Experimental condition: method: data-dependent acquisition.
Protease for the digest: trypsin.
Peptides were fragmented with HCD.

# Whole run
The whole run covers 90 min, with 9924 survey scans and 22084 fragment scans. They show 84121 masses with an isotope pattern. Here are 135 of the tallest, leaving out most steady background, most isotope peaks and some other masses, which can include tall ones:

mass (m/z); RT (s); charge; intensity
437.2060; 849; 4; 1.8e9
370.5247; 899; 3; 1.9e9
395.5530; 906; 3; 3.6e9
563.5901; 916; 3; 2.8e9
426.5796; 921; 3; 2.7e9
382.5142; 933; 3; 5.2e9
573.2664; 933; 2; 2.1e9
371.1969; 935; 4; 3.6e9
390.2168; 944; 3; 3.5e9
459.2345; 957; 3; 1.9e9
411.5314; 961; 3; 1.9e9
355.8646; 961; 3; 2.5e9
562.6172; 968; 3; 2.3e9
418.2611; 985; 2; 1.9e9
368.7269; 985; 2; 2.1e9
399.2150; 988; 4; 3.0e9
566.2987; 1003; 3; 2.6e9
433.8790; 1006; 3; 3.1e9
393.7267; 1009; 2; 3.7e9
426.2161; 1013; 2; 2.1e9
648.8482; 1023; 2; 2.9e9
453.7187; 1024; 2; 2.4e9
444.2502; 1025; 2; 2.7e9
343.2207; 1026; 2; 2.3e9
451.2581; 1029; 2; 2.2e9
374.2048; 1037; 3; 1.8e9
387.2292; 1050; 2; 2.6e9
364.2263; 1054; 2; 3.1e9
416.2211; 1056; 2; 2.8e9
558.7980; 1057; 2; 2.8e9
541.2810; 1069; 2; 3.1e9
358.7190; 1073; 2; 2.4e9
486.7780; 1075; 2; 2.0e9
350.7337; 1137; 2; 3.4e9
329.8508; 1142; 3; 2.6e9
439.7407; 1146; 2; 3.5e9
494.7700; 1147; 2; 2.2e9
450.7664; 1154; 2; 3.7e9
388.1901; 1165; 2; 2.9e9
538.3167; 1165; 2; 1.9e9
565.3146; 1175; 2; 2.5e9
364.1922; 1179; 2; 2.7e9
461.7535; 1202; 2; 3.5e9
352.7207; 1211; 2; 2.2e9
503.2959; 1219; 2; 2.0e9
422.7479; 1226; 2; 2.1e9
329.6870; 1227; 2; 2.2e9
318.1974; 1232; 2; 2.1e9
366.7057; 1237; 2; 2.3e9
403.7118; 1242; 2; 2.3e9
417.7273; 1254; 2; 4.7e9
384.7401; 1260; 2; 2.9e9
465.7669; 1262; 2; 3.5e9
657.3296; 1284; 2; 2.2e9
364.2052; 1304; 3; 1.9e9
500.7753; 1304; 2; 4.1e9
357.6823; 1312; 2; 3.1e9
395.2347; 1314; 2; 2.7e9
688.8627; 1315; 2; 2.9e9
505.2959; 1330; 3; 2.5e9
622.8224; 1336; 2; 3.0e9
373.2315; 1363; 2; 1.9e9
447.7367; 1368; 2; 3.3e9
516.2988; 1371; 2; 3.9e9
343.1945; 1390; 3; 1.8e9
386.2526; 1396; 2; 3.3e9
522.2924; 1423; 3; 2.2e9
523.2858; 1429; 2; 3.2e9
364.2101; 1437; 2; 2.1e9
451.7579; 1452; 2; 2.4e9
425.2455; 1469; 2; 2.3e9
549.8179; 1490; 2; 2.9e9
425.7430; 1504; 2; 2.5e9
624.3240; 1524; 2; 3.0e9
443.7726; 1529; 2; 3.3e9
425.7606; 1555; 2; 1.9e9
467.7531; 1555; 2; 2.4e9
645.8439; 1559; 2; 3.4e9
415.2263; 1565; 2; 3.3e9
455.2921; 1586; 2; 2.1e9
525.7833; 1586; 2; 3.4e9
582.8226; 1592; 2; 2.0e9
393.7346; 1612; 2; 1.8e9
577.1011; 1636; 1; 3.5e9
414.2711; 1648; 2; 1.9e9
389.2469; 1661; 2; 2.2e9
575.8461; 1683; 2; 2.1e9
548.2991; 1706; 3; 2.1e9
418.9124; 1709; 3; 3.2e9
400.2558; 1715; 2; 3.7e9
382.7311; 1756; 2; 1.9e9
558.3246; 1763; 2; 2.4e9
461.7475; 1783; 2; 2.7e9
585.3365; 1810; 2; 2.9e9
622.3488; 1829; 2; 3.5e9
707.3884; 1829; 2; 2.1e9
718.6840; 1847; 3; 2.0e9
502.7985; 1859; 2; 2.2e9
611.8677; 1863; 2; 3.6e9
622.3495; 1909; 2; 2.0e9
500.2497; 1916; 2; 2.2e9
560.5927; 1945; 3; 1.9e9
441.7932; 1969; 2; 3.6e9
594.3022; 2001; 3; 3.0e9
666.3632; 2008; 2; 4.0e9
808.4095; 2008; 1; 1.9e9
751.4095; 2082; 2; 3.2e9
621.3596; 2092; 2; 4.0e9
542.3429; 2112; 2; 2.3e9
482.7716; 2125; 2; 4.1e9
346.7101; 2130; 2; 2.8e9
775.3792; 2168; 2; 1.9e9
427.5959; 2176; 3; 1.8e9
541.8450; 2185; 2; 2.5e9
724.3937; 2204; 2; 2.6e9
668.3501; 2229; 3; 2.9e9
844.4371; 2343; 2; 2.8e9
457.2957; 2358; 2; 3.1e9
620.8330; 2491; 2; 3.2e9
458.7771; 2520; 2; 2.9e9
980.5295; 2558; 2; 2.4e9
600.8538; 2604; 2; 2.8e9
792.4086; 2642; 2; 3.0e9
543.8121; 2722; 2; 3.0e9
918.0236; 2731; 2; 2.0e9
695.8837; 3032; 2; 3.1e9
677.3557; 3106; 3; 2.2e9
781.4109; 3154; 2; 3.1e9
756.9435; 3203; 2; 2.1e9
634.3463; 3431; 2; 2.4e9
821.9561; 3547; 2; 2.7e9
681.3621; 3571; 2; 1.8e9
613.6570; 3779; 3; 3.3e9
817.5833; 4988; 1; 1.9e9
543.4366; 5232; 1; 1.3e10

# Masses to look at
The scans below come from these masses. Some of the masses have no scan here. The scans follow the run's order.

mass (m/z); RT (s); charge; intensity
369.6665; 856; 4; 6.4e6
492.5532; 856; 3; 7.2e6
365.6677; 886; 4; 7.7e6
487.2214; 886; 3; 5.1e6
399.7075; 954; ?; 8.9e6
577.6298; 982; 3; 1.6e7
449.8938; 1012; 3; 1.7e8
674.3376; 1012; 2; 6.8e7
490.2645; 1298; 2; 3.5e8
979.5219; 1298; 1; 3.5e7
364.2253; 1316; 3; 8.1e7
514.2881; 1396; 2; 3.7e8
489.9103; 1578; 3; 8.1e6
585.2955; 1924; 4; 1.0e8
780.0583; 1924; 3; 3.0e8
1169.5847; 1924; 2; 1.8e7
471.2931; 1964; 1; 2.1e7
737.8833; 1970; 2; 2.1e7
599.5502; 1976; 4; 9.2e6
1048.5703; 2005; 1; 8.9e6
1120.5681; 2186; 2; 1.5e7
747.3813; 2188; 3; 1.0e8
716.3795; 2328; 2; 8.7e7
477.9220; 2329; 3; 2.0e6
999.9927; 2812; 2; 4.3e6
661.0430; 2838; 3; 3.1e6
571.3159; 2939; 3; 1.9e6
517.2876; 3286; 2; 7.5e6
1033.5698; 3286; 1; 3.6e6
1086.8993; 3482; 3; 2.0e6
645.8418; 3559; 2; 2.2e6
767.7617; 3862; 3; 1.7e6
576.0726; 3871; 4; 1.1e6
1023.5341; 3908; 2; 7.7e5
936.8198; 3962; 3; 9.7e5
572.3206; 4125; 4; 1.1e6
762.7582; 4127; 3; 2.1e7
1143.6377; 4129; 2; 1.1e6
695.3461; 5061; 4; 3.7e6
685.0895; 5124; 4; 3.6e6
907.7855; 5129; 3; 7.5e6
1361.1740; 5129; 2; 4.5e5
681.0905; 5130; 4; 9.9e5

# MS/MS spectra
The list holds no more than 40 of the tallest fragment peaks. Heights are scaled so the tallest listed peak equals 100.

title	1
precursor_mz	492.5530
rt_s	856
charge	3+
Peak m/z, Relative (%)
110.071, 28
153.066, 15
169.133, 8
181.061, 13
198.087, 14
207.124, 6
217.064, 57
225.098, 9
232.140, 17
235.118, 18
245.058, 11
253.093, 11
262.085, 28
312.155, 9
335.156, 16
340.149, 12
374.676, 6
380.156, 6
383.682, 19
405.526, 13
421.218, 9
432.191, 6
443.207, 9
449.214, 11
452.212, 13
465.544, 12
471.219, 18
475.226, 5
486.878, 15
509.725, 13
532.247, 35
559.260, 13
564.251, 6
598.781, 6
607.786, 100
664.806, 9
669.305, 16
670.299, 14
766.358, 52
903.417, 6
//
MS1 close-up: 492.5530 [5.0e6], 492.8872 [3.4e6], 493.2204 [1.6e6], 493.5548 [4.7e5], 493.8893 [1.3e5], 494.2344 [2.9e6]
Proposed peptide: M(+15.99)NPVDHPHGGGEGR
Conf.: high, 99%
Ions assigned: 110.071 imm H, 198.087 b2-CH4SO, 207.124 internal HP-CO, 225.098 internal DH-CO, 232.140 y2, 235.118 internal HP, 245.058 b2-NH3, 253.093 internal DH, 262.085 b2, 312.155 internal PVD, 335.156 y7^2, 374.676 y8-H2O^2, 383.682 y8^2, 405.526 y12^3, 443.207 y9-H2O^2, 449.214 internal PVDH, 452.212 y9^2, 471.219 parent-CH4SO^3, 475.226 y5, 486.878 parent-NH3^3, 509.725 y10^2, 532.247 y6, 559.260 y11^2, 598.781 y12-H2O^2, 607.786 y12^2, 664.806 y13^2, 669.305 y7, 766.358 y8, 903.417 y9

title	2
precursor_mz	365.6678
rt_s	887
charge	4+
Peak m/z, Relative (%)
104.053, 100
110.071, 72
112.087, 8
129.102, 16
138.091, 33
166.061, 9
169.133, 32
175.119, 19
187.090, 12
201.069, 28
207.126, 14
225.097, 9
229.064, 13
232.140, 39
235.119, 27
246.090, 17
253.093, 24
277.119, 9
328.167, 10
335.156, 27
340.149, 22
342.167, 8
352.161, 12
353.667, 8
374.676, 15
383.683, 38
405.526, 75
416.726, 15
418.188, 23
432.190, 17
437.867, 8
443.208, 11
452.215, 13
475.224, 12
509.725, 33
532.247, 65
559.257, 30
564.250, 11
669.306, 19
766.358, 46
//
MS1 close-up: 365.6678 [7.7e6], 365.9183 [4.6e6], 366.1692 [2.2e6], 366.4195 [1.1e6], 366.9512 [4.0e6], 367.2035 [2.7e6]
Compared with scan 1, this peptide measures about 16.00 Da lighter. Recurring here: scan 1's y7, y7^2, y8, y8^2, y9^2, y10^2, y11^2 and y12^3. Moved by the same mass: that scan's b2 to 246.090.
Proposed peptide: MNPVDHPHGGGEGR
Conf.: high, 99%
Ions assigned: 104.053 imm M, 110.071 imm H, 112.087 imm R-NH3, 175.119 y1, 207.126 internal HP-CO, 225.097 internal DH-CO, 229.064 b2-NH3, 232.140 y2, 235.119 internal HP, 246.090 b2, 253.093 internal DH, 335.156 y7^2, 340.149 y10^3, 352.161 internal VDH, 374.676 y8-H2O^2, 383.683 y8^2, 405.526 y12^3, 443.208 y9-H2O^2, 452.215 y9^2, 475.224 y5, 509.725 y10^2, 532.247 y6, 559.257 y11^2, 669.306 y7, 766.358 y8

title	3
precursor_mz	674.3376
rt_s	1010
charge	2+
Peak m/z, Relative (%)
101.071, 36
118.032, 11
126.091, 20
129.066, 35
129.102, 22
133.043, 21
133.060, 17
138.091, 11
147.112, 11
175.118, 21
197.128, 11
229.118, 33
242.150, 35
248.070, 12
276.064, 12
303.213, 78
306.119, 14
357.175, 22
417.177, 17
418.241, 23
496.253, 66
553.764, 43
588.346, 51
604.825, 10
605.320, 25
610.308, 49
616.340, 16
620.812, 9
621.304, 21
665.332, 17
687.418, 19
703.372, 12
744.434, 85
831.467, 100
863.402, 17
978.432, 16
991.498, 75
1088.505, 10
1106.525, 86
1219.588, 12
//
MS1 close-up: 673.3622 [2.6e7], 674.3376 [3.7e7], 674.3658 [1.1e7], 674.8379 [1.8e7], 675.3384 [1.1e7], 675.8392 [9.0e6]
Proposed peptide: GALDC(+57.02)SGVK(+42.01)DRK
Conf.: fairly high, 90%
Ions assigned: 101.071 a2, 126.091 imm K(ac)-NH3, 129.066 b2, 129.102 y1-H2O, 133.043 imm C(cam), 147.112 y1, 229.118 internal LD, 242.150 b3, 248.070 internal C(+57.02)S, 276.064 internal DC(+57.02), 303.213 y2, 357.175 b4, 418.241 y3, 496.253 y8^2, 553.764 y9^2, 588.346 y4, 610.308 y10^2, 665.332 parent-H2O^2, 687.418 y5, 744.434 y6, 831.467 y7, 991.498 y8, 1088.505 y9-H2O, 1106.525 y9

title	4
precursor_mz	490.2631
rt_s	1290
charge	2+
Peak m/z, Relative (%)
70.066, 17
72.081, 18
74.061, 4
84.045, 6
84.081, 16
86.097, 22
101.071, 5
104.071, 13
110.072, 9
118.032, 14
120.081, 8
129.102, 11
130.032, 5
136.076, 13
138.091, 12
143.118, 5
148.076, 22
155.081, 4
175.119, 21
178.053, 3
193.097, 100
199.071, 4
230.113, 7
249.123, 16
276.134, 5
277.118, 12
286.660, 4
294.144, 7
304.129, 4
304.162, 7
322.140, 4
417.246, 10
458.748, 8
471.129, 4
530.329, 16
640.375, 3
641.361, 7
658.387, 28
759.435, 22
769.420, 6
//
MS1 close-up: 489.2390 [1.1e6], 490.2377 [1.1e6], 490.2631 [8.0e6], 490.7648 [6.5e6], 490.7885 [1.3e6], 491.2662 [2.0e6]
Proposed peptide: (+57.02)-YTQLIER
Conf.: fairly high, 85%
Ions assigned: 74.061 imm T, 84.045 imm E-H2O, 86.097 imm L/I, 101.071 imm Q, 136.076 imm Y, 175.119 y1, 193.097 a1, 230.113 internal TQ, 294.144 a2, 304.129 b2-H2O, 304.162 y2, 322.140 b2, 417.246 y3, 530.329 y4, 640.375 y5-H2O, 641.361 y5-NH3, 658.387 y5, 759.435 y6

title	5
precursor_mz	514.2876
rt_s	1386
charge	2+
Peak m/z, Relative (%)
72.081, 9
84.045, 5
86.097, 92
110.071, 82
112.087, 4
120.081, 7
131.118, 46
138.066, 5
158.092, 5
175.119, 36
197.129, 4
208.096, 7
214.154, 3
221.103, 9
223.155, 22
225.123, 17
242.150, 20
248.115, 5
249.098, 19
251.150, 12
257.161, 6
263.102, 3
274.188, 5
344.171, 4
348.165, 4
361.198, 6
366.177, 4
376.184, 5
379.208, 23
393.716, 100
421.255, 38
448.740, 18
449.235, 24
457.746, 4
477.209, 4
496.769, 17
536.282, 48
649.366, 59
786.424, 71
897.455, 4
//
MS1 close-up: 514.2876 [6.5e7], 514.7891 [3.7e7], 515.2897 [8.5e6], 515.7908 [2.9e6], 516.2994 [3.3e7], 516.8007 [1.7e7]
Proposed peptide: LQHIDFVR
Conf.: high, 99%
Ions assigned: 72.081 imm V, 84.045 imm Q-NH3, 86.097 imm L/I, 110.071 imm H, 112.087 imm R-NH3, 120.081 imm F, 158.092 y1-NH3, 175.119 y1, 214.154 a2, 223.155 internal HI-CO, 225.123 b2-NH3, 242.150 b2, 251.150 internal HI, 257.161 y2-NH3, 263.102 internal DF, 274.188 y2, 361.198 b3-H2O, 366.177 internal HID, 376.184 internal IDF, 379.208 b3, 393.716 y6^2, 421.255 y3, 448.740 y7-H2O^2, 449.235 y7-NH3^2, 457.746 y7^2, 536.282 y4, 649.366 y5, 786.424 y6, 897.455 y7-NH3

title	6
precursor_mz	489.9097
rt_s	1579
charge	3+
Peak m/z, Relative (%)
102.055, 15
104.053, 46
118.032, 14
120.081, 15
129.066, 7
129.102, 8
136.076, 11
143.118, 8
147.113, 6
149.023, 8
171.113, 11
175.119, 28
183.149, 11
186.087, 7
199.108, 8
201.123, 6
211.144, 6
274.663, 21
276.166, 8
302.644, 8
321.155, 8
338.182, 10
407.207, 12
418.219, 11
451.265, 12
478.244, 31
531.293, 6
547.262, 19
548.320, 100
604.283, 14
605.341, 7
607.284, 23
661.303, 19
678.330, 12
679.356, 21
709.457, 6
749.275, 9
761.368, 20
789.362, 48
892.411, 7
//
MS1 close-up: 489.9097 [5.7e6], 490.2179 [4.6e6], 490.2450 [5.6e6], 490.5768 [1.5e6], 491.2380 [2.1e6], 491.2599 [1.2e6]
Proposed peptide: (+57.02)-RGFEGGQMPLYR
Conf.: medium, 65%
Ions assigned: 102.055 imm E, 104.053 imm M, 120.081 imm F, 136.076 imm Y, 175.119 y1, 183.149 internal PL-CO, 186.087 internal GQ, 211.144 internal PL, 274.663 y4^2, 302.644 b5^2, 321.155 y2-NH3, 338.182 y2, 418.219 b3, 451.265 y3, 531.293 y4-NH3, 547.262 b4, 548.320 y4, 604.283 b5, 661.303 b6, 679.356 y5, 761.368 a7, 789.362 b7

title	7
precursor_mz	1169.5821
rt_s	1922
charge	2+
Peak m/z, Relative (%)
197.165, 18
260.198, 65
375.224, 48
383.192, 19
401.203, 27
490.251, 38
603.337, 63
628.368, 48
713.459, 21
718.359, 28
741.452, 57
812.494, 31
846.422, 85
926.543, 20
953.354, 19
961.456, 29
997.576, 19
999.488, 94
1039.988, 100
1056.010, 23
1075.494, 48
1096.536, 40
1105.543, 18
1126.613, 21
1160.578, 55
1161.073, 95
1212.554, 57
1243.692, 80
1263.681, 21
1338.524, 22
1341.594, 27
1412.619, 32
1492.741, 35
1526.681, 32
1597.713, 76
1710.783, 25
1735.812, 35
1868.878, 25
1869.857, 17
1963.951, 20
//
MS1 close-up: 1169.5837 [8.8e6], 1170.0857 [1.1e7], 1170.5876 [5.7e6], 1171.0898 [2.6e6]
Proposed peptide: KVLESAIANAEHNDGADIDDLK
Conf.: high, 99%
Ions assigned: 260.198 y2, 375.224 y3, 401.203 internal LESA, 490.251 y4, 603.337 y5, 628.368 b6, 713.459 a7, 718.359 y6, 741.452 b7, 812.494 b8, 846.422 y8, 926.543 b9, 961.456 y9, 997.576 b10, 1039.988 b20^2, 1056.010 y20^2, 1075.494 y10, 1096.536 b21^2, 1105.543 y21^2, 1126.613 b11, 1160.578 parent-H2O^2, 1161.073 parent-NH3^2, 1212.554 y11, 1263.681 b12, 1341.594 y12, 1412.619 y13, 1492.741 b14, 1526.681 y14, 1597.713 y15, 1710.783 y16, 1735.812 b17, 1868.878 y18, 1963.951 b19

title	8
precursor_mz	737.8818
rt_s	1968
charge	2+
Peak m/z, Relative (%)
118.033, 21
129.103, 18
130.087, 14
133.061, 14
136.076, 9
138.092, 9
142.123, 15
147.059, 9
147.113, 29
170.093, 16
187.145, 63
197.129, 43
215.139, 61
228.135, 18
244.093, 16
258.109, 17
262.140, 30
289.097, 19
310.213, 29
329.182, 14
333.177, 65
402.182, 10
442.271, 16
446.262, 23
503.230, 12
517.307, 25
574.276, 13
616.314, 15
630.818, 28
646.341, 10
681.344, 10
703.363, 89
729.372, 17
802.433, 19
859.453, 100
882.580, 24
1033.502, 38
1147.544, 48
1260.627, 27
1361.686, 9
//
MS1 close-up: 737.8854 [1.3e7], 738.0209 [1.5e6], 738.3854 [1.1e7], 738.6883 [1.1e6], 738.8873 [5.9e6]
Proposed peptide: no reliable match

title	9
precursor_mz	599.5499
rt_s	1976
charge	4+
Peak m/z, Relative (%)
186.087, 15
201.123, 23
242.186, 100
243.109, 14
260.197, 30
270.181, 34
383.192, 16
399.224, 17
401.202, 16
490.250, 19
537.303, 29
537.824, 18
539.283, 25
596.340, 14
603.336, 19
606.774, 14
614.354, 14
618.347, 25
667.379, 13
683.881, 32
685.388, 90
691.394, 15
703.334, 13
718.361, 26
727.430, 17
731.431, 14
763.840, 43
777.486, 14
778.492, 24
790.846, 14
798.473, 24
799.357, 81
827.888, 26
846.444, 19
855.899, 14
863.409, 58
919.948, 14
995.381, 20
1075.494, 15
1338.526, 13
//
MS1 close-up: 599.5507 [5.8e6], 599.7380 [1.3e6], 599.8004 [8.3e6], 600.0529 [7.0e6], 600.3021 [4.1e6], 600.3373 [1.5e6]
Proposed peptide: (+57.02)-KVLESAIANAEHNDGADIDDLK
Conf.: very low, 30%
Other candidates: K(+57.02)VLESAIANAEHNDGADIDDLK [very low, 5%]
Ions assigned (first sequence): 186.087 internal AN, 242.186 y2-H2O, 260.197 y2, 401.202 internal LESA, 490.250 y4, 596.340 b5-H2O, 603.336 y5, 606.774 y11^2, 614.354 b5, 667.379 b6-H2O, 685.388 b6, 718.361 y6, 763.840 y14^2, 790.846 y15-NH3^2, 798.473 b7, 799.357 y15^2, 855.899 y16^2, 1075.494 y10

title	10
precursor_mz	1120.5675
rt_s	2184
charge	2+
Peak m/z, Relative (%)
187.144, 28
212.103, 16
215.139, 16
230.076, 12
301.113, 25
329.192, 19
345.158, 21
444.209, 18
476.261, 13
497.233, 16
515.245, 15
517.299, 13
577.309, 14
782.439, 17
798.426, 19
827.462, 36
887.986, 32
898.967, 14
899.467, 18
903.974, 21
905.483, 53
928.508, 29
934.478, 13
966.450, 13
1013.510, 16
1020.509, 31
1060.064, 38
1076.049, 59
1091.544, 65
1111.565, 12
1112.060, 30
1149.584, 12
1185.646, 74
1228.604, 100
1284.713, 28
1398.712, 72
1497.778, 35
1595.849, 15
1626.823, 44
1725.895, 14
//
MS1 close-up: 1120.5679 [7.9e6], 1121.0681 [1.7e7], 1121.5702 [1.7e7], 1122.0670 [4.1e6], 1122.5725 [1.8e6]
Proposed peptide: TLNDAVEVK(+42.01)HADNTLTFGPR
Conf.: fairly high, 90%
Ions assigned: 187.144 a2, 215.139 b2, 230.076 internal ND, 301.113 internal NDA, 329.192 y3, 444.209 b4, 476.261 y4, 497.233 b5-H2O, 515.245 b5, 577.309 y5, 898.967 y16^2, 899.467 y16^2 iso1, 905.483 y8, 1013.510 y18^2, 1020.509 y9, 1091.544 y10, 1111.565 parent-H2O^2, 1112.060 parent-NH3^2, 1149.584 b10, 1228.604 y11, 1398.712 y12, 1497.778 y13, 1626.823 y14, 1725.895 y15

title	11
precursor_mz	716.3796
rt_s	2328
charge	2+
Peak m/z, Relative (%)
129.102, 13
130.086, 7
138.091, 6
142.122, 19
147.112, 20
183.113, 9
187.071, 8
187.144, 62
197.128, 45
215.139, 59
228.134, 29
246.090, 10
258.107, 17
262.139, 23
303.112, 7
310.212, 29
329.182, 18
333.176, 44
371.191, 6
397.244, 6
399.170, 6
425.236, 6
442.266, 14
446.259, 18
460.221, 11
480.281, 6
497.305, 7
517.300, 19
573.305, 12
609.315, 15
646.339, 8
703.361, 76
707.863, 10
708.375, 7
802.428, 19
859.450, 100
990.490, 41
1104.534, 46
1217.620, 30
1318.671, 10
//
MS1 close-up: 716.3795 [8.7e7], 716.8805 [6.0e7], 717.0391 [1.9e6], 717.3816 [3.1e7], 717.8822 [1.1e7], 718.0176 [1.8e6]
Proposed peptide: ITLNMGVGEAIADK
Conf.: high, 99%
Ions assigned: 129.102 y1-H2O, 130.086 y1-NH3, 147.112 y1, 187.071 internal GE, 187.144 a2, 197.128 b2-H2O, 215.139 b2, 228.134 internal LN, 246.090 internal NM, 258.107 internal GEA, 262.139 y2, 303.112 internal NMG, 310.212 b3-H2O, 329.182 internal TLN, 333.176 y3, 371.191 internal GEAI, 425.236 b4-NH3, 442.266 b4, 446.259 y4, 460.221 internal TLNM, 517.300 y5, 573.305 b5, 609.315 y12^2, 646.339 y6, 703.361 y7, 707.863 parent-NH3^2, 802.428 y8, 859.450 y9, 990.490 y10, 1104.534 y11, 1217.620 y12, 1318.671 y13

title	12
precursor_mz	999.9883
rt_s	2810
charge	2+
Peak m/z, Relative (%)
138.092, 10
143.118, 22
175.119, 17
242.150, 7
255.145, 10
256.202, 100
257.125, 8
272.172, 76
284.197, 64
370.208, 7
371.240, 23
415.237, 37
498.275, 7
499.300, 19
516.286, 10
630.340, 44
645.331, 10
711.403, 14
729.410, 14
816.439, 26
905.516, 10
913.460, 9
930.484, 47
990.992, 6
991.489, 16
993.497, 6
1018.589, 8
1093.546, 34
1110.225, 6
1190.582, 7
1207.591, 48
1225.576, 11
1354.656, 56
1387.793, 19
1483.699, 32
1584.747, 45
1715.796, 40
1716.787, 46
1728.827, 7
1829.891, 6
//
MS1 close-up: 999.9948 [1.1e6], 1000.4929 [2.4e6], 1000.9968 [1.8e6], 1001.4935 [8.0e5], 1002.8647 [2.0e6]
Proposed peptide: K(+42.01)LMTEFNYNSVMQVPR
Conf.: medium, 80%
Other candidates: (+42.01)-KLMTEFNYNSVMQVPR [very low, 10%]
Ions assigned (first sequence): 143.118 a1, 175.119 y1, 255.145 y2-NH3, 256.202 a2, 272.172 y2, 284.197 b2, 371.240 y3, 415.237 b3, 498.275 b4-H2O, 499.300 y4, 516.286 b4, 630.340 y5, 645.331 b5, 729.410 y6, 816.439 y7, 913.460 y8-NH3, 930.484 y8, 990.992 parent-H2O^2, 991.489 parent-NH3^2, 1093.546 y9, 1207.591 y10, 1354.656 y11, 1483.699 y12, 1584.747 y13, 1715.796 y14, 1716.787 y14 iso1

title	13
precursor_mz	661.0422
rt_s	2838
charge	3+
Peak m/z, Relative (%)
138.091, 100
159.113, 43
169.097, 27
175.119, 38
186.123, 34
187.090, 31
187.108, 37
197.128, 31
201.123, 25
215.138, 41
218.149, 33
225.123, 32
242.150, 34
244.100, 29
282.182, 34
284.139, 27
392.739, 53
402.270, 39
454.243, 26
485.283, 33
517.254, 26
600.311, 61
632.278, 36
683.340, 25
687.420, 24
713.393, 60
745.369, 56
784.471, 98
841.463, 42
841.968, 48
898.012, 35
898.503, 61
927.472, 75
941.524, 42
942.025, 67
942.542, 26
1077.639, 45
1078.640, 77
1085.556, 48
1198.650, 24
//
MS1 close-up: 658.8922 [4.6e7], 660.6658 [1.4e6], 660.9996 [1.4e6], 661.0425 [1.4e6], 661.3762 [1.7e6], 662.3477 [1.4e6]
Proposed peptide: VSLGLK(+57.02)QLGEDPWVAIAK
Conf.: medium, 70%
Ions assigned: 159.113 a2, 169.097 b2-H2O, 187.108 b2, 201.123 y2-NH3, 218.149 y2, 282.182 b3-H2O, 392.739 y7^2, 402.270 y4, 454.243 internal PWVA, 687.420 y6, 784.471 y7, 841.463 y15^2, 841.968 y15^2 iso1, 898.012 y16^2, 941.524 y17^2, 942.025 y17^2 iso1, 1085.556 y10, 1198.650 y11

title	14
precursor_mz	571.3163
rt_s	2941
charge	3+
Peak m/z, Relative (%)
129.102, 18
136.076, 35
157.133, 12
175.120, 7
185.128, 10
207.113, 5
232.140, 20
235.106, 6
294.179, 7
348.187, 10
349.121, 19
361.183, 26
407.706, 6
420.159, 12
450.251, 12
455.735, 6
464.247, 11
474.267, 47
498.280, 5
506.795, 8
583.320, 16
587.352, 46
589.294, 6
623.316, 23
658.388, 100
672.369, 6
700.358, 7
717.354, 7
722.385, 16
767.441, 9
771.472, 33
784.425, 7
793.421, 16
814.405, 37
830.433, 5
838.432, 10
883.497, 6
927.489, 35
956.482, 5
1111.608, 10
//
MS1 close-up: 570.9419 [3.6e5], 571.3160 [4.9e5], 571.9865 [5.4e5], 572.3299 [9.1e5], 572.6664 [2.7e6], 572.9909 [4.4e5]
Proposed peptide: FKGEPLPLLAE(+57.02)VADR
Conf.: very low, 15%
Other candidates: FKGEPLLPLAE(+57.02)VADR [very low, 10%]
Ions assigned (first sequence): 175.120 y1, 361.183 y3, 672.369 b6, 717.354 y6, 830.433 y7

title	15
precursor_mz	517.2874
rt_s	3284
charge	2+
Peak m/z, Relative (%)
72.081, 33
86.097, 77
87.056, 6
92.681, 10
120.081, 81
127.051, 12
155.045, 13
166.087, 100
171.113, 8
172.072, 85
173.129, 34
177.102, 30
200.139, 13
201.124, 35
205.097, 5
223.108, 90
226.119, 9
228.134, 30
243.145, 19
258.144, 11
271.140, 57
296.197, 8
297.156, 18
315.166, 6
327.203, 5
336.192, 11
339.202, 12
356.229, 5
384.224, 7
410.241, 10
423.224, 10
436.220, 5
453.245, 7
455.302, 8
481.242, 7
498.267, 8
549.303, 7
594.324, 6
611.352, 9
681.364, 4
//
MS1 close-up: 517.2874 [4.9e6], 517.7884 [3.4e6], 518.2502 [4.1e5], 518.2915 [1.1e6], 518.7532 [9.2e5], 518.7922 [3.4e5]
Proposed peptide: GNVINLSLGF
Conf.: high, 99%
Ions assigned: 72.081 imm V, 86.097 imm L/I, 87.056 imm N, 120.081 imm F, 155.045 b2-NH3, 166.087 y1, 171.113 internal LG, 172.072 b2, 173.129 internal LS-CO, 200.139 internal IN-CO, 201.124 internal LS, 205.097 y2-H2O, 223.108 y2, 228.134 internal IN, 243.145 a3, 258.144 internal SLG, 271.140 b3, 297.156 internal NLS-H2O, 315.166 internal NLS, 327.203 internal NVI, 336.192 y3, 356.229 a4, 384.224 b4, 423.224 y4, 481.242 b5-NH3, 498.267 b5, 594.324 b6-NH3, 611.352 b6, 681.364 b7-NH3

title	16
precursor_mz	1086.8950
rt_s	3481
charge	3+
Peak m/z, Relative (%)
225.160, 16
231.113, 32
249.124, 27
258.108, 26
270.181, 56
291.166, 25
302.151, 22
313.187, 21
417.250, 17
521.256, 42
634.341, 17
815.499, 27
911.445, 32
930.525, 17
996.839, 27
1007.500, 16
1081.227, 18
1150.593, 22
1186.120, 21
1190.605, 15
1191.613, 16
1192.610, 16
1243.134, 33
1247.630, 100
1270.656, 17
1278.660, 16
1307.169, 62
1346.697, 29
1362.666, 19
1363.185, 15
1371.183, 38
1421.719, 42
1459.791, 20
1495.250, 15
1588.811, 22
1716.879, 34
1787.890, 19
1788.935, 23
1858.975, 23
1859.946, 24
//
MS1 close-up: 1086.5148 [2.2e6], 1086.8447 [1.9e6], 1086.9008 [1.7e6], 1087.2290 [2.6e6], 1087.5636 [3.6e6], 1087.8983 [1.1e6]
Proposed peptide: VAVFTQGANAEAAK(+42.01)AAGAELVGMEDLADQIKK
Conf.: fairly high, 85%
Ions assigned: 231.113 internal FT-H2O, 249.124 internal FT, 258.108 internal GAE, 270.181 b3, 313.187 internal AAK(+42.01), 417.250 b4, 815.499 y7, 930.525 y8, 1081.227 parent-NH3^3, 1150.593 y22^2, 1186.120 y23^2, 1190.605 y10, 1191.613 y10 iso1, 1192.610 y10 iso2, 1243.134 y24^2, 1247.630 y11, 1278.660 y25^2, 1307.169 y26^2, 1346.697 y12, 1362.666 y27-NH3^2, 1371.183 y27^2, 1421.719 y28^2, 1459.791 y13, 1495.250 y29^2, 1588.811 y14, 1716.879 y16, 1858.975 y18

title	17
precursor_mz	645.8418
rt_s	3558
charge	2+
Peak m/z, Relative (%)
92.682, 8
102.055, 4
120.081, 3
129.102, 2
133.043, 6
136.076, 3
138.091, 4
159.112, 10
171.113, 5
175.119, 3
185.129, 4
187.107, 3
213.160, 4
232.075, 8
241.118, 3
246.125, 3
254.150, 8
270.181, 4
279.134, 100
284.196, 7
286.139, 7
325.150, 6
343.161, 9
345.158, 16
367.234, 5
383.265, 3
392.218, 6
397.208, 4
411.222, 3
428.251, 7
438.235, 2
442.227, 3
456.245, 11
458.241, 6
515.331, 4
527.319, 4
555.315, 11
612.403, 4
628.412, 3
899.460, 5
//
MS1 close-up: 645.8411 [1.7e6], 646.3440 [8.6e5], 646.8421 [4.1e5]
Proposed peptide: GDLGLVIAC(+57.02)LPY
Conf.: high, 99%
Ions assigned: 133.043 imm C(cam), 136.076 imm Y, 171.113 internal LG, 185.129 internal IA, 213.160 internal LV, 232.075 internal AC(+57.02), 270.181 internal GLV, 279.134 y2, 284.196 internal LGL, 286.139 b3, 325.150 b4-H2O, 343.161 b4, 345.158 internal IAC(+57.02), 383.265 internal LGLV, 392.218 y3, 428.251 a5, 438.235 b5-H2O, 456.245 b5, 458.241 internal IAC(+57.02)L, 527.319 a6, 555.315 b6, 899.460 b9

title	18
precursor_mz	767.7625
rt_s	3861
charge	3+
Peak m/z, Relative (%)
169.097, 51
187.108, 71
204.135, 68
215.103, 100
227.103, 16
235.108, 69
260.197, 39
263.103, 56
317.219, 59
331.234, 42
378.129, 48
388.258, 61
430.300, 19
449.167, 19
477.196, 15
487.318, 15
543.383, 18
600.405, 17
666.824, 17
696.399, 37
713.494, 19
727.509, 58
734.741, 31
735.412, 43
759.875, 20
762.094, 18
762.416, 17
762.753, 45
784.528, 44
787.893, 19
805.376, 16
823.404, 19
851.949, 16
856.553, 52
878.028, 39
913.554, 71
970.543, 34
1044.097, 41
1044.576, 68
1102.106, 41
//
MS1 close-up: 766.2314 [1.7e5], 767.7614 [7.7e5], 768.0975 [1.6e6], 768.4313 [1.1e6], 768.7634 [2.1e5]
Proposed peptide: VDFDADKLK(+57.02)ENLEALLVALK
Conf.: very low, 20%
Other candidates: VDFDADK(+57.02)LKENLEALLVALK [very low, 20%]; VDFDADKLKE(+57.02)NLEALLVALK [very low, 20%]; VDFDAD(+57.02)KLKENLEALLVALK [very low, 15%]
Ions assigned (first sequence): 187.108 a2, 215.103 b2, 260.197 y2, 331.234 y3, 378.129 internal DFD, 430.300 y4, 449.167 internal DFDA, 477.196 b4, 543.383 y5, 666.824 b11^2, 696.399 y18^3, 727.509 y7, 734.741 y19^3, 762.094 parent-NH3^3, 787.893 b13^2, 823.404 b14^2, 856.553 y8, 970.543 y17^2, 1044.097 y18^2

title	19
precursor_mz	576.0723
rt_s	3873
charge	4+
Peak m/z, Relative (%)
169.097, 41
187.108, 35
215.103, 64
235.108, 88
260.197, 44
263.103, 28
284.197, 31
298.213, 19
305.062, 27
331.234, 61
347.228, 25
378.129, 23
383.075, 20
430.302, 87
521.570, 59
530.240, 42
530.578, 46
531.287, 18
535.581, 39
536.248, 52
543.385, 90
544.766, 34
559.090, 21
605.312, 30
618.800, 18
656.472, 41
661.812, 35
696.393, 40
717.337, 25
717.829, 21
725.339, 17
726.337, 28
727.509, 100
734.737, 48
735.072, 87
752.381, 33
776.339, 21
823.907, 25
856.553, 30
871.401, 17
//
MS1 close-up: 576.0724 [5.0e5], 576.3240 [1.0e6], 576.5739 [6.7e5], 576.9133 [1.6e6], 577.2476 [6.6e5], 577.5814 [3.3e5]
Proposed peptide: VDFDADK(+57.02)LKENLEALLVALK
Conf.: very low, 10%
Other candidates: VDFDADKLK(+57.02)ENLEALLVALK [very low, 10%]; VDFDADKLKE(+57.02)NLEALLVALK [very low, 5%]; VDFDAD(+57.02)KLKENLEALLVALK [very low, 5%]
Ions assigned (first sequence): 187.108 a2, 215.103 b2, 260.197 y2, 284.197 internal LVA, 298.213 internal ALL, 331.234 y3, 378.129 internal DFD, 430.302 y4, 543.385 y5, 656.472 y6, 696.393 y18^3, 727.509 y7, 734.737 y19^3, 735.072 y19^3 iso1, 856.553 y8

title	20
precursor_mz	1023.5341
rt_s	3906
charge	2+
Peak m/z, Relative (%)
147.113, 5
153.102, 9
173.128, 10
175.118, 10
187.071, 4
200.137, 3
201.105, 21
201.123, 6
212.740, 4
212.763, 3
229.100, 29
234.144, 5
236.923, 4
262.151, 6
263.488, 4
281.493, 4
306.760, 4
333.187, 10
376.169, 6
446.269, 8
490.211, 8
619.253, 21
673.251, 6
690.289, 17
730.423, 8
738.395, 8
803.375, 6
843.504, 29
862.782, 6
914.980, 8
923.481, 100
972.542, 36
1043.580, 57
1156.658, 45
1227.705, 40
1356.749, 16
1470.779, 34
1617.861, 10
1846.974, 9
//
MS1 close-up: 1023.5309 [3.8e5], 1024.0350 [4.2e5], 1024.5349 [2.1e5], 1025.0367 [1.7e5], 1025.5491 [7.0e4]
Proposed peptide: TVPMFNEALAELNK(+42.01)IASR
Conf.: fairly high, 90%
Ions assigned: 173.128 a2, 175.118 y1, 201.105 internal PM-CO, 201.123 b2, 229.100 internal PM, 262.151 y2, 333.187 y3, 376.169 internal PMF, 446.269 y4, 490.211 internal PMFN, 619.253 internal PMFNE, 690.289 internal PMFNEA, 730.423 y6, 843.504 y7, 914.980 y16-NH3^2, 923.481 y16^2, 972.542 y8, 1043.580 y9, 1156.658 y10, 1227.705 y11, 1356.749 y12, 1470.779 y13, 1617.861 y14

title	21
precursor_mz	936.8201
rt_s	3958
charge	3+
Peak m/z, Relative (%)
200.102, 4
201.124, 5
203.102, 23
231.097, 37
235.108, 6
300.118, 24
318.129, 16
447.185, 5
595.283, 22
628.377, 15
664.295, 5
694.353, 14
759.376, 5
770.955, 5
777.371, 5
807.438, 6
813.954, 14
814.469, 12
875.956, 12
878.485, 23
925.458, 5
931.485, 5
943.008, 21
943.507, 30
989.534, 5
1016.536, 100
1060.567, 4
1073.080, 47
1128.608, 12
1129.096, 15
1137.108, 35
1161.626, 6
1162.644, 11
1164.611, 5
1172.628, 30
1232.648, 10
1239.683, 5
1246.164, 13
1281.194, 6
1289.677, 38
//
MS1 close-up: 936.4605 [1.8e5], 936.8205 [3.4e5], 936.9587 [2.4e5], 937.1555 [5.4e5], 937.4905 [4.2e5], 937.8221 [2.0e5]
Proposed peptide: TESFAQLFEESLK(+42.01)EIETRPGSIVR
Conf.: low, 40%
Ions assigned: 200.102 internal AQ, 201.124 internal SL, 203.102 a2, 231.097 b2, 235.108 internal SF, 300.118 b3-H2O, 318.129 b3, 447.185 b4-H2O, 628.377 y6, 664.295 b6, 777.371 b7, 813.954 y14^2, 878.485 y15^2, 943.008 y16^2, 943.507 y16^2 iso1, 1016.536 y17^2, 1073.080 y18^2, 1137.108 y19^2, 1172.628 y20^2, 1246.164 y21^2, 1289.677 y22^2

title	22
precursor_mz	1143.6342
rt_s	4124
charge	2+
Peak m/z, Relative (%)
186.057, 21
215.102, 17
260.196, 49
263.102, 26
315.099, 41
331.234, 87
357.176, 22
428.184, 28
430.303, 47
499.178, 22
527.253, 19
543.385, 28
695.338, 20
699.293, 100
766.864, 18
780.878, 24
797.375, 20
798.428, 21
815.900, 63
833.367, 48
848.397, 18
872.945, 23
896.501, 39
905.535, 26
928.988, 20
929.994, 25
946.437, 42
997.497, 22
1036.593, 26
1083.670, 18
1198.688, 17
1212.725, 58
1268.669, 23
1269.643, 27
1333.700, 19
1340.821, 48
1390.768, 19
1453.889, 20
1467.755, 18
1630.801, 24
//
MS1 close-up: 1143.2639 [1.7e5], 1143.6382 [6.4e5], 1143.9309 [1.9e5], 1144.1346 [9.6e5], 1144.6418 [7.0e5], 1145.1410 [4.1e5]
Proposed peptide: VDFDADK(+42.01)LKENLEALLVALK
Conf.: fairly high, 85%
Ions assigned: 215.102 b2, 260.196 y2, 263.102 internal DF, 331.234 y3, 357.176 internal ADK(+42.01), 430.303 y4, 543.385 y5, 815.900 b14^2, 833.367 b7, 905.535 y16^2, 928.988 b16^2, 946.437 b8, 1036.593 y18^2, 1083.670 y10, 1212.725 y11, 1340.821 y12, 1453.889 y13, 1630.801 b14

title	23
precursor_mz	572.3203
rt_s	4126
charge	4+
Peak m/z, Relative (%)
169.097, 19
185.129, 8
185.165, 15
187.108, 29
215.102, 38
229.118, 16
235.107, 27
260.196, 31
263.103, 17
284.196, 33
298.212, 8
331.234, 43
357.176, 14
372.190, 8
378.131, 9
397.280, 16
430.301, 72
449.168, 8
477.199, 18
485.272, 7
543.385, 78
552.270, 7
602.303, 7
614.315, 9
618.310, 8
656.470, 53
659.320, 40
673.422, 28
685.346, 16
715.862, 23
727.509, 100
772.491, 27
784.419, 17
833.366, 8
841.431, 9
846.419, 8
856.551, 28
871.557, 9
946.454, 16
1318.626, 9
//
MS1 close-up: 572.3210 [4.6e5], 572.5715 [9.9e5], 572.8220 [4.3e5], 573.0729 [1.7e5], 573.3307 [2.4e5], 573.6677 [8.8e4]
The same neutral mass as scan 22, in a different charge state and at about the same time. Recurring here: scan 22's b2, b7, b8, y2, y3, y4 and y5.
Proposed peptide: VDFDADK(+42.01)LKENLEALLVALK
Conf.: low, 55%
Other candidates: VDFDADKLK(+42.01)ENLEALLVALK [very low, 5%]
Ions assigned (first sequence): 185.129 internal AL, 187.108 a2, 215.102 b2, 235.107 internal DF-CO, 260.196 y2, 263.103 internal DF, 284.196 internal K(+42.01)L, 298.212 internal ALL, 331.234 y3, 357.176 internal ADK(+42.01), 372.190 internal KEN, 378.131 internal DFD, 397.280 internal ALLV, 430.301 y4, 449.168 internal DFDA, 477.199 b4, 485.272 internal LKEN, 543.385 y5, 602.303 b10^2, 656.470 y6, 659.320 b11^2, 715.862 b12^2, 727.509 y7, 833.366 b7, 856.551 y8, 946.454 b8

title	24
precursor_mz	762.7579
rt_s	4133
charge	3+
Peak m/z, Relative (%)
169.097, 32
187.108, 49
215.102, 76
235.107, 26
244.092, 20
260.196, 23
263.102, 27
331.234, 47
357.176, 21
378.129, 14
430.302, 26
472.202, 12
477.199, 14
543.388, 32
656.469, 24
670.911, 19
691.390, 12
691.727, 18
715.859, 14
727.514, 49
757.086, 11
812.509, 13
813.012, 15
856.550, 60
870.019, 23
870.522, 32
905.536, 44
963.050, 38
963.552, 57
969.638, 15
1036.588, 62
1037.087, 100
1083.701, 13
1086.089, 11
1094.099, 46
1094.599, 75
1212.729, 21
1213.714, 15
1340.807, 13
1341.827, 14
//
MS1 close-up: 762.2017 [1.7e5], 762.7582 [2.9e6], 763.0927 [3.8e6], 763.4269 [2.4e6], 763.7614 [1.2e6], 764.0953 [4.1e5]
The same neutral mass as scan 22, at another charge and at about the same time. Recurring here: that scan's y2, y3, y4, y5, y11, y12, y16^2 and y18^2.
Proposed peptide: VDFDADK(+42.01)LKENLEALLVALK
Conf.: fairly high, 90%
Ions assigned: 187.108 a2, 215.102 b2, 235.107 internal DF-CO, 244.092 internal EN, 260.196 y2, 263.102 internal DF, 331.234 y3, 357.176 internal ADK(+42.01), 378.129 internal DFD, 430.302 y4, 472.202 internal DADK(+42.01), 477.199 b4, 543.388 y5, 656.469 y6, 670.911 y12^2, 691.390 y18^3, 691.727 y18^3 iso1, 715.859 b12^2, 727.514 y7, 757.086 parent-NH3^3, 812.509 y14^2, 813.012 y14^2 iso1, 856.550 y8, 870.019 y15^2, 870.522 y15^2 iso1, 905.536 y16^2, 963.050 y17^2, 963.552 y17^2 iso1, 969.638 y9, 1036.588 y18^2, 1037.087 y18^2 iso1, 1094.099 y19^2, 1094.599 y19^2 iso1, 1212.729 y11, 1340.807 y12

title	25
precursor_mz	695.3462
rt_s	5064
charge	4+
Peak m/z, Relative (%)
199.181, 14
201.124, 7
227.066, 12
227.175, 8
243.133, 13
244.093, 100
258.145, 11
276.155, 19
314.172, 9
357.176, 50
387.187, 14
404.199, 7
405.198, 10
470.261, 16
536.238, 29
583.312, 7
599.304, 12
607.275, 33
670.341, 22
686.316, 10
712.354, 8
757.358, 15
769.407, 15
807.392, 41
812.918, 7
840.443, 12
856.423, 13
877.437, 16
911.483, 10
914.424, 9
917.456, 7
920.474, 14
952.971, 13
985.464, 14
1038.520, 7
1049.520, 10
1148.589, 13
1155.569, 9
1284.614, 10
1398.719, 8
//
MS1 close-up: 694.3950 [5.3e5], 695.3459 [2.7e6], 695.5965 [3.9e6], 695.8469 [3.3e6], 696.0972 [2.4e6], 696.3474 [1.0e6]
Proposed peptide: not identified

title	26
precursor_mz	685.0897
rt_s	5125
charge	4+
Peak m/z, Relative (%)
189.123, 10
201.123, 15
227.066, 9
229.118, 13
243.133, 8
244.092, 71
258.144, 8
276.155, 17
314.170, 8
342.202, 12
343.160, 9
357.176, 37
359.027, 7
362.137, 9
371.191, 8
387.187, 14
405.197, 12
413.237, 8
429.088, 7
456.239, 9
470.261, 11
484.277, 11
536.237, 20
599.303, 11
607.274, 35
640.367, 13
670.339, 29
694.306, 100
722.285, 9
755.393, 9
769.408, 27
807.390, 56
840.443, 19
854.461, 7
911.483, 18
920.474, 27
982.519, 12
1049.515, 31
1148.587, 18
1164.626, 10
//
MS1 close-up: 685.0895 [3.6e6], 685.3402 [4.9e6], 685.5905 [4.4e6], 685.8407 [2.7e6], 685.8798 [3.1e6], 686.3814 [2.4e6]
Proposed peptide: DQIIEAVAAMSVM(+15.99)DVVELISAMEEK
Conf.: low, 55%
Other candidates: DQIIEAVAAM(+15.99)SVMDVVELISAMEEK [low, 40%]
Ions assigned (first sequence): 201.123 internal IS, 227.066 b2-NH3, 243.133 internal IE, 244.092 b2, 258.144 y2-H2O, 276.155 y2, 314.170 internal IEA, 357.176 b3, 362.137 internal VM(+15.99)D, 371.191 internal EAVA, 387.187 y3-H2O, 405.197 y3, 470.261 b4, 536.237 y4, 599.303 b5, 607.274 y5, 670.339 b6, 694.306 y6, 769.408 b7, 807.390 y7, 840.443 b8, 911.483 b9, 920.474 y8, 1049.515 y9, 1148.587 y10
Likely also present: LDLAAGVDVQISLG, charge 2, m/z 685.88; its peaks: 189.123 y2, 229.118 b2, 342.202 b3, 413.237 b4, 484.277 b5, 640.367 b7, 755.393 b8, 854.461 b9, 982.519 b10

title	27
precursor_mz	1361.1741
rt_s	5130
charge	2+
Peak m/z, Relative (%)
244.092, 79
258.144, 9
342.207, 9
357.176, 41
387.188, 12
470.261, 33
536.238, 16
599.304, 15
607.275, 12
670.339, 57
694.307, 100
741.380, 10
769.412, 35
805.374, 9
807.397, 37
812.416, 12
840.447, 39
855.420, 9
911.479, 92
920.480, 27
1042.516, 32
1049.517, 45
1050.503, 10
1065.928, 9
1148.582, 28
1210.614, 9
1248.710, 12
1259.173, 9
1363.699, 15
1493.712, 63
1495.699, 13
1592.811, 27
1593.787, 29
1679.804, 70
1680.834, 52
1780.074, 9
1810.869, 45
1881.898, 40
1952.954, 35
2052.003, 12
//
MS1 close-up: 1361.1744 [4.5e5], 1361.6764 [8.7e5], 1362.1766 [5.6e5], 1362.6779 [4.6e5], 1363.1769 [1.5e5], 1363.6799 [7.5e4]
Proposed peptide: DQIIEAVAAMSVMDVVELISAMEEK
Conf.: high, 99%
Ions assigned: 244.092 b2, 258.144 y2-H2O, 357.176 b3, 387.188 y3-H2O, 470.261 b4, 536.238 y4, 599.304 b5, 607.275 y5, 670.339 b6, 694.307 y6, 769.412 b7, 807.397 y7, 840.447 b8, 911.479 b9, 920.480 y8, 1042.516 b10, 1049.517 y9, 1148.582 y10, 1210.614 b12-H2O, 1493.712 y13, 1592.811 y14, 1679.804 y15, 1810.869 y16, 1881.898 y17, 1952.954 y18, 2052.003 y19

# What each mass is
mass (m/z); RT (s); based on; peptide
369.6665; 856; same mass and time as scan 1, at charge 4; M(+15.99)NPVDHPHGGGEGR
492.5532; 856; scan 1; M(+15.99)NPVDHPHGGGEGR
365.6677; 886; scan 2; MNPVDHPHGGGEGR
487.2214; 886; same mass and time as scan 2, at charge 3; MNPVDHPHGGGEGR
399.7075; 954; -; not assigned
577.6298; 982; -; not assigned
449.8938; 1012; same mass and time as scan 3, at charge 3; GALDC(+57.02)SGVK(+42.01)DRK
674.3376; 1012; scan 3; GALDC(+57.02)SGVK(+42.01)DRK
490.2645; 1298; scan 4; (+57.02)-YTQLIER
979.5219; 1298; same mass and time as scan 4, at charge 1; (+57.02)-YTQLIER
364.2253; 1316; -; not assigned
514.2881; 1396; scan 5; LQHIDFVR
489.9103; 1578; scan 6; (+57.02)-RGFEGGQMPLYR (uncertain)
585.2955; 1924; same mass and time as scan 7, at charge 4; KVLESAIANAEHNDGADIDDLK
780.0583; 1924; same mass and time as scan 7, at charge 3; KVLESAIANAEHNDGADIDDLK
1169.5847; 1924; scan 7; KVLESAIANAEHNDGADIDDLK
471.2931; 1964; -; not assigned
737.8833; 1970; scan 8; not assigned
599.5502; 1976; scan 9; (+57.02)-KVLESAIANAEHNDGADIDDLK (only a guess)
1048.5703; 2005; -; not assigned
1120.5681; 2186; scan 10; TLNDAVEVK(+42.01)HADNTLTFGPR
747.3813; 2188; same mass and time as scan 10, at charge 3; TLNDAVEVK(+42.01)HADNTLTFGPR
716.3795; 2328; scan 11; ITLNMGVGEAIADK
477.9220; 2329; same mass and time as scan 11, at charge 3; ITLNMGVGEAIADK
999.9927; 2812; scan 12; K(+42.01)LMTEFNYNSVMQVPR (site uncertain)
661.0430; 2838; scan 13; VSLGLK(+57.02)QLGEDPWVAIAK (uncertain)
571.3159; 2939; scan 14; FKGEPLPLLAE(+57.02)VADR (only a guess)
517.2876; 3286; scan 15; GNVINLSLGF
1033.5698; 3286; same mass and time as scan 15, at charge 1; GNVINLSLGF
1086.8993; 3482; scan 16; VAVFTQGANAEAAK(+42.01)AAGAELVGMEDLADQIKK
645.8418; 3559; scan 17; GDLGLVIAC(+57.02)LPY
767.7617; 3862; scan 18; VDFDADKLK(+57.02)ENLEALLVALK (only a guess)
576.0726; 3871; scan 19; VDFDADK(+57.02)LKENLEALLVALK (only a guess)
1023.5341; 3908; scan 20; TVPMFNEALAELNK(+42.01)IASR
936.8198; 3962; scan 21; TESFAQLFEESLK(+42.01)EIETRPGSIVR (only a guess)
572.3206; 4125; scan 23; VDFDADK(+42.01)LKENLEALLVALK (uncertain)
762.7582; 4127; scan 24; VDFDADK(+42.01)LKENLEALLVALK
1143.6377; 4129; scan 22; VDFDADK(+42.01)LKENLEALLVALK
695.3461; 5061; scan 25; not assigned
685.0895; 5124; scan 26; DQIIEAVAAMSVM(+15.99)DVVELISAMEEK (site uncertain)
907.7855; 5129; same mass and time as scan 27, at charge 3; DQIIEAVAAMSVMDVVELISAMEEK
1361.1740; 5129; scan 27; DQIIEAVAAMSVMDVVELISAMEEK
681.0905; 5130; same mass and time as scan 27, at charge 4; DQIIEAVAAMSVMDVVELISAMEEK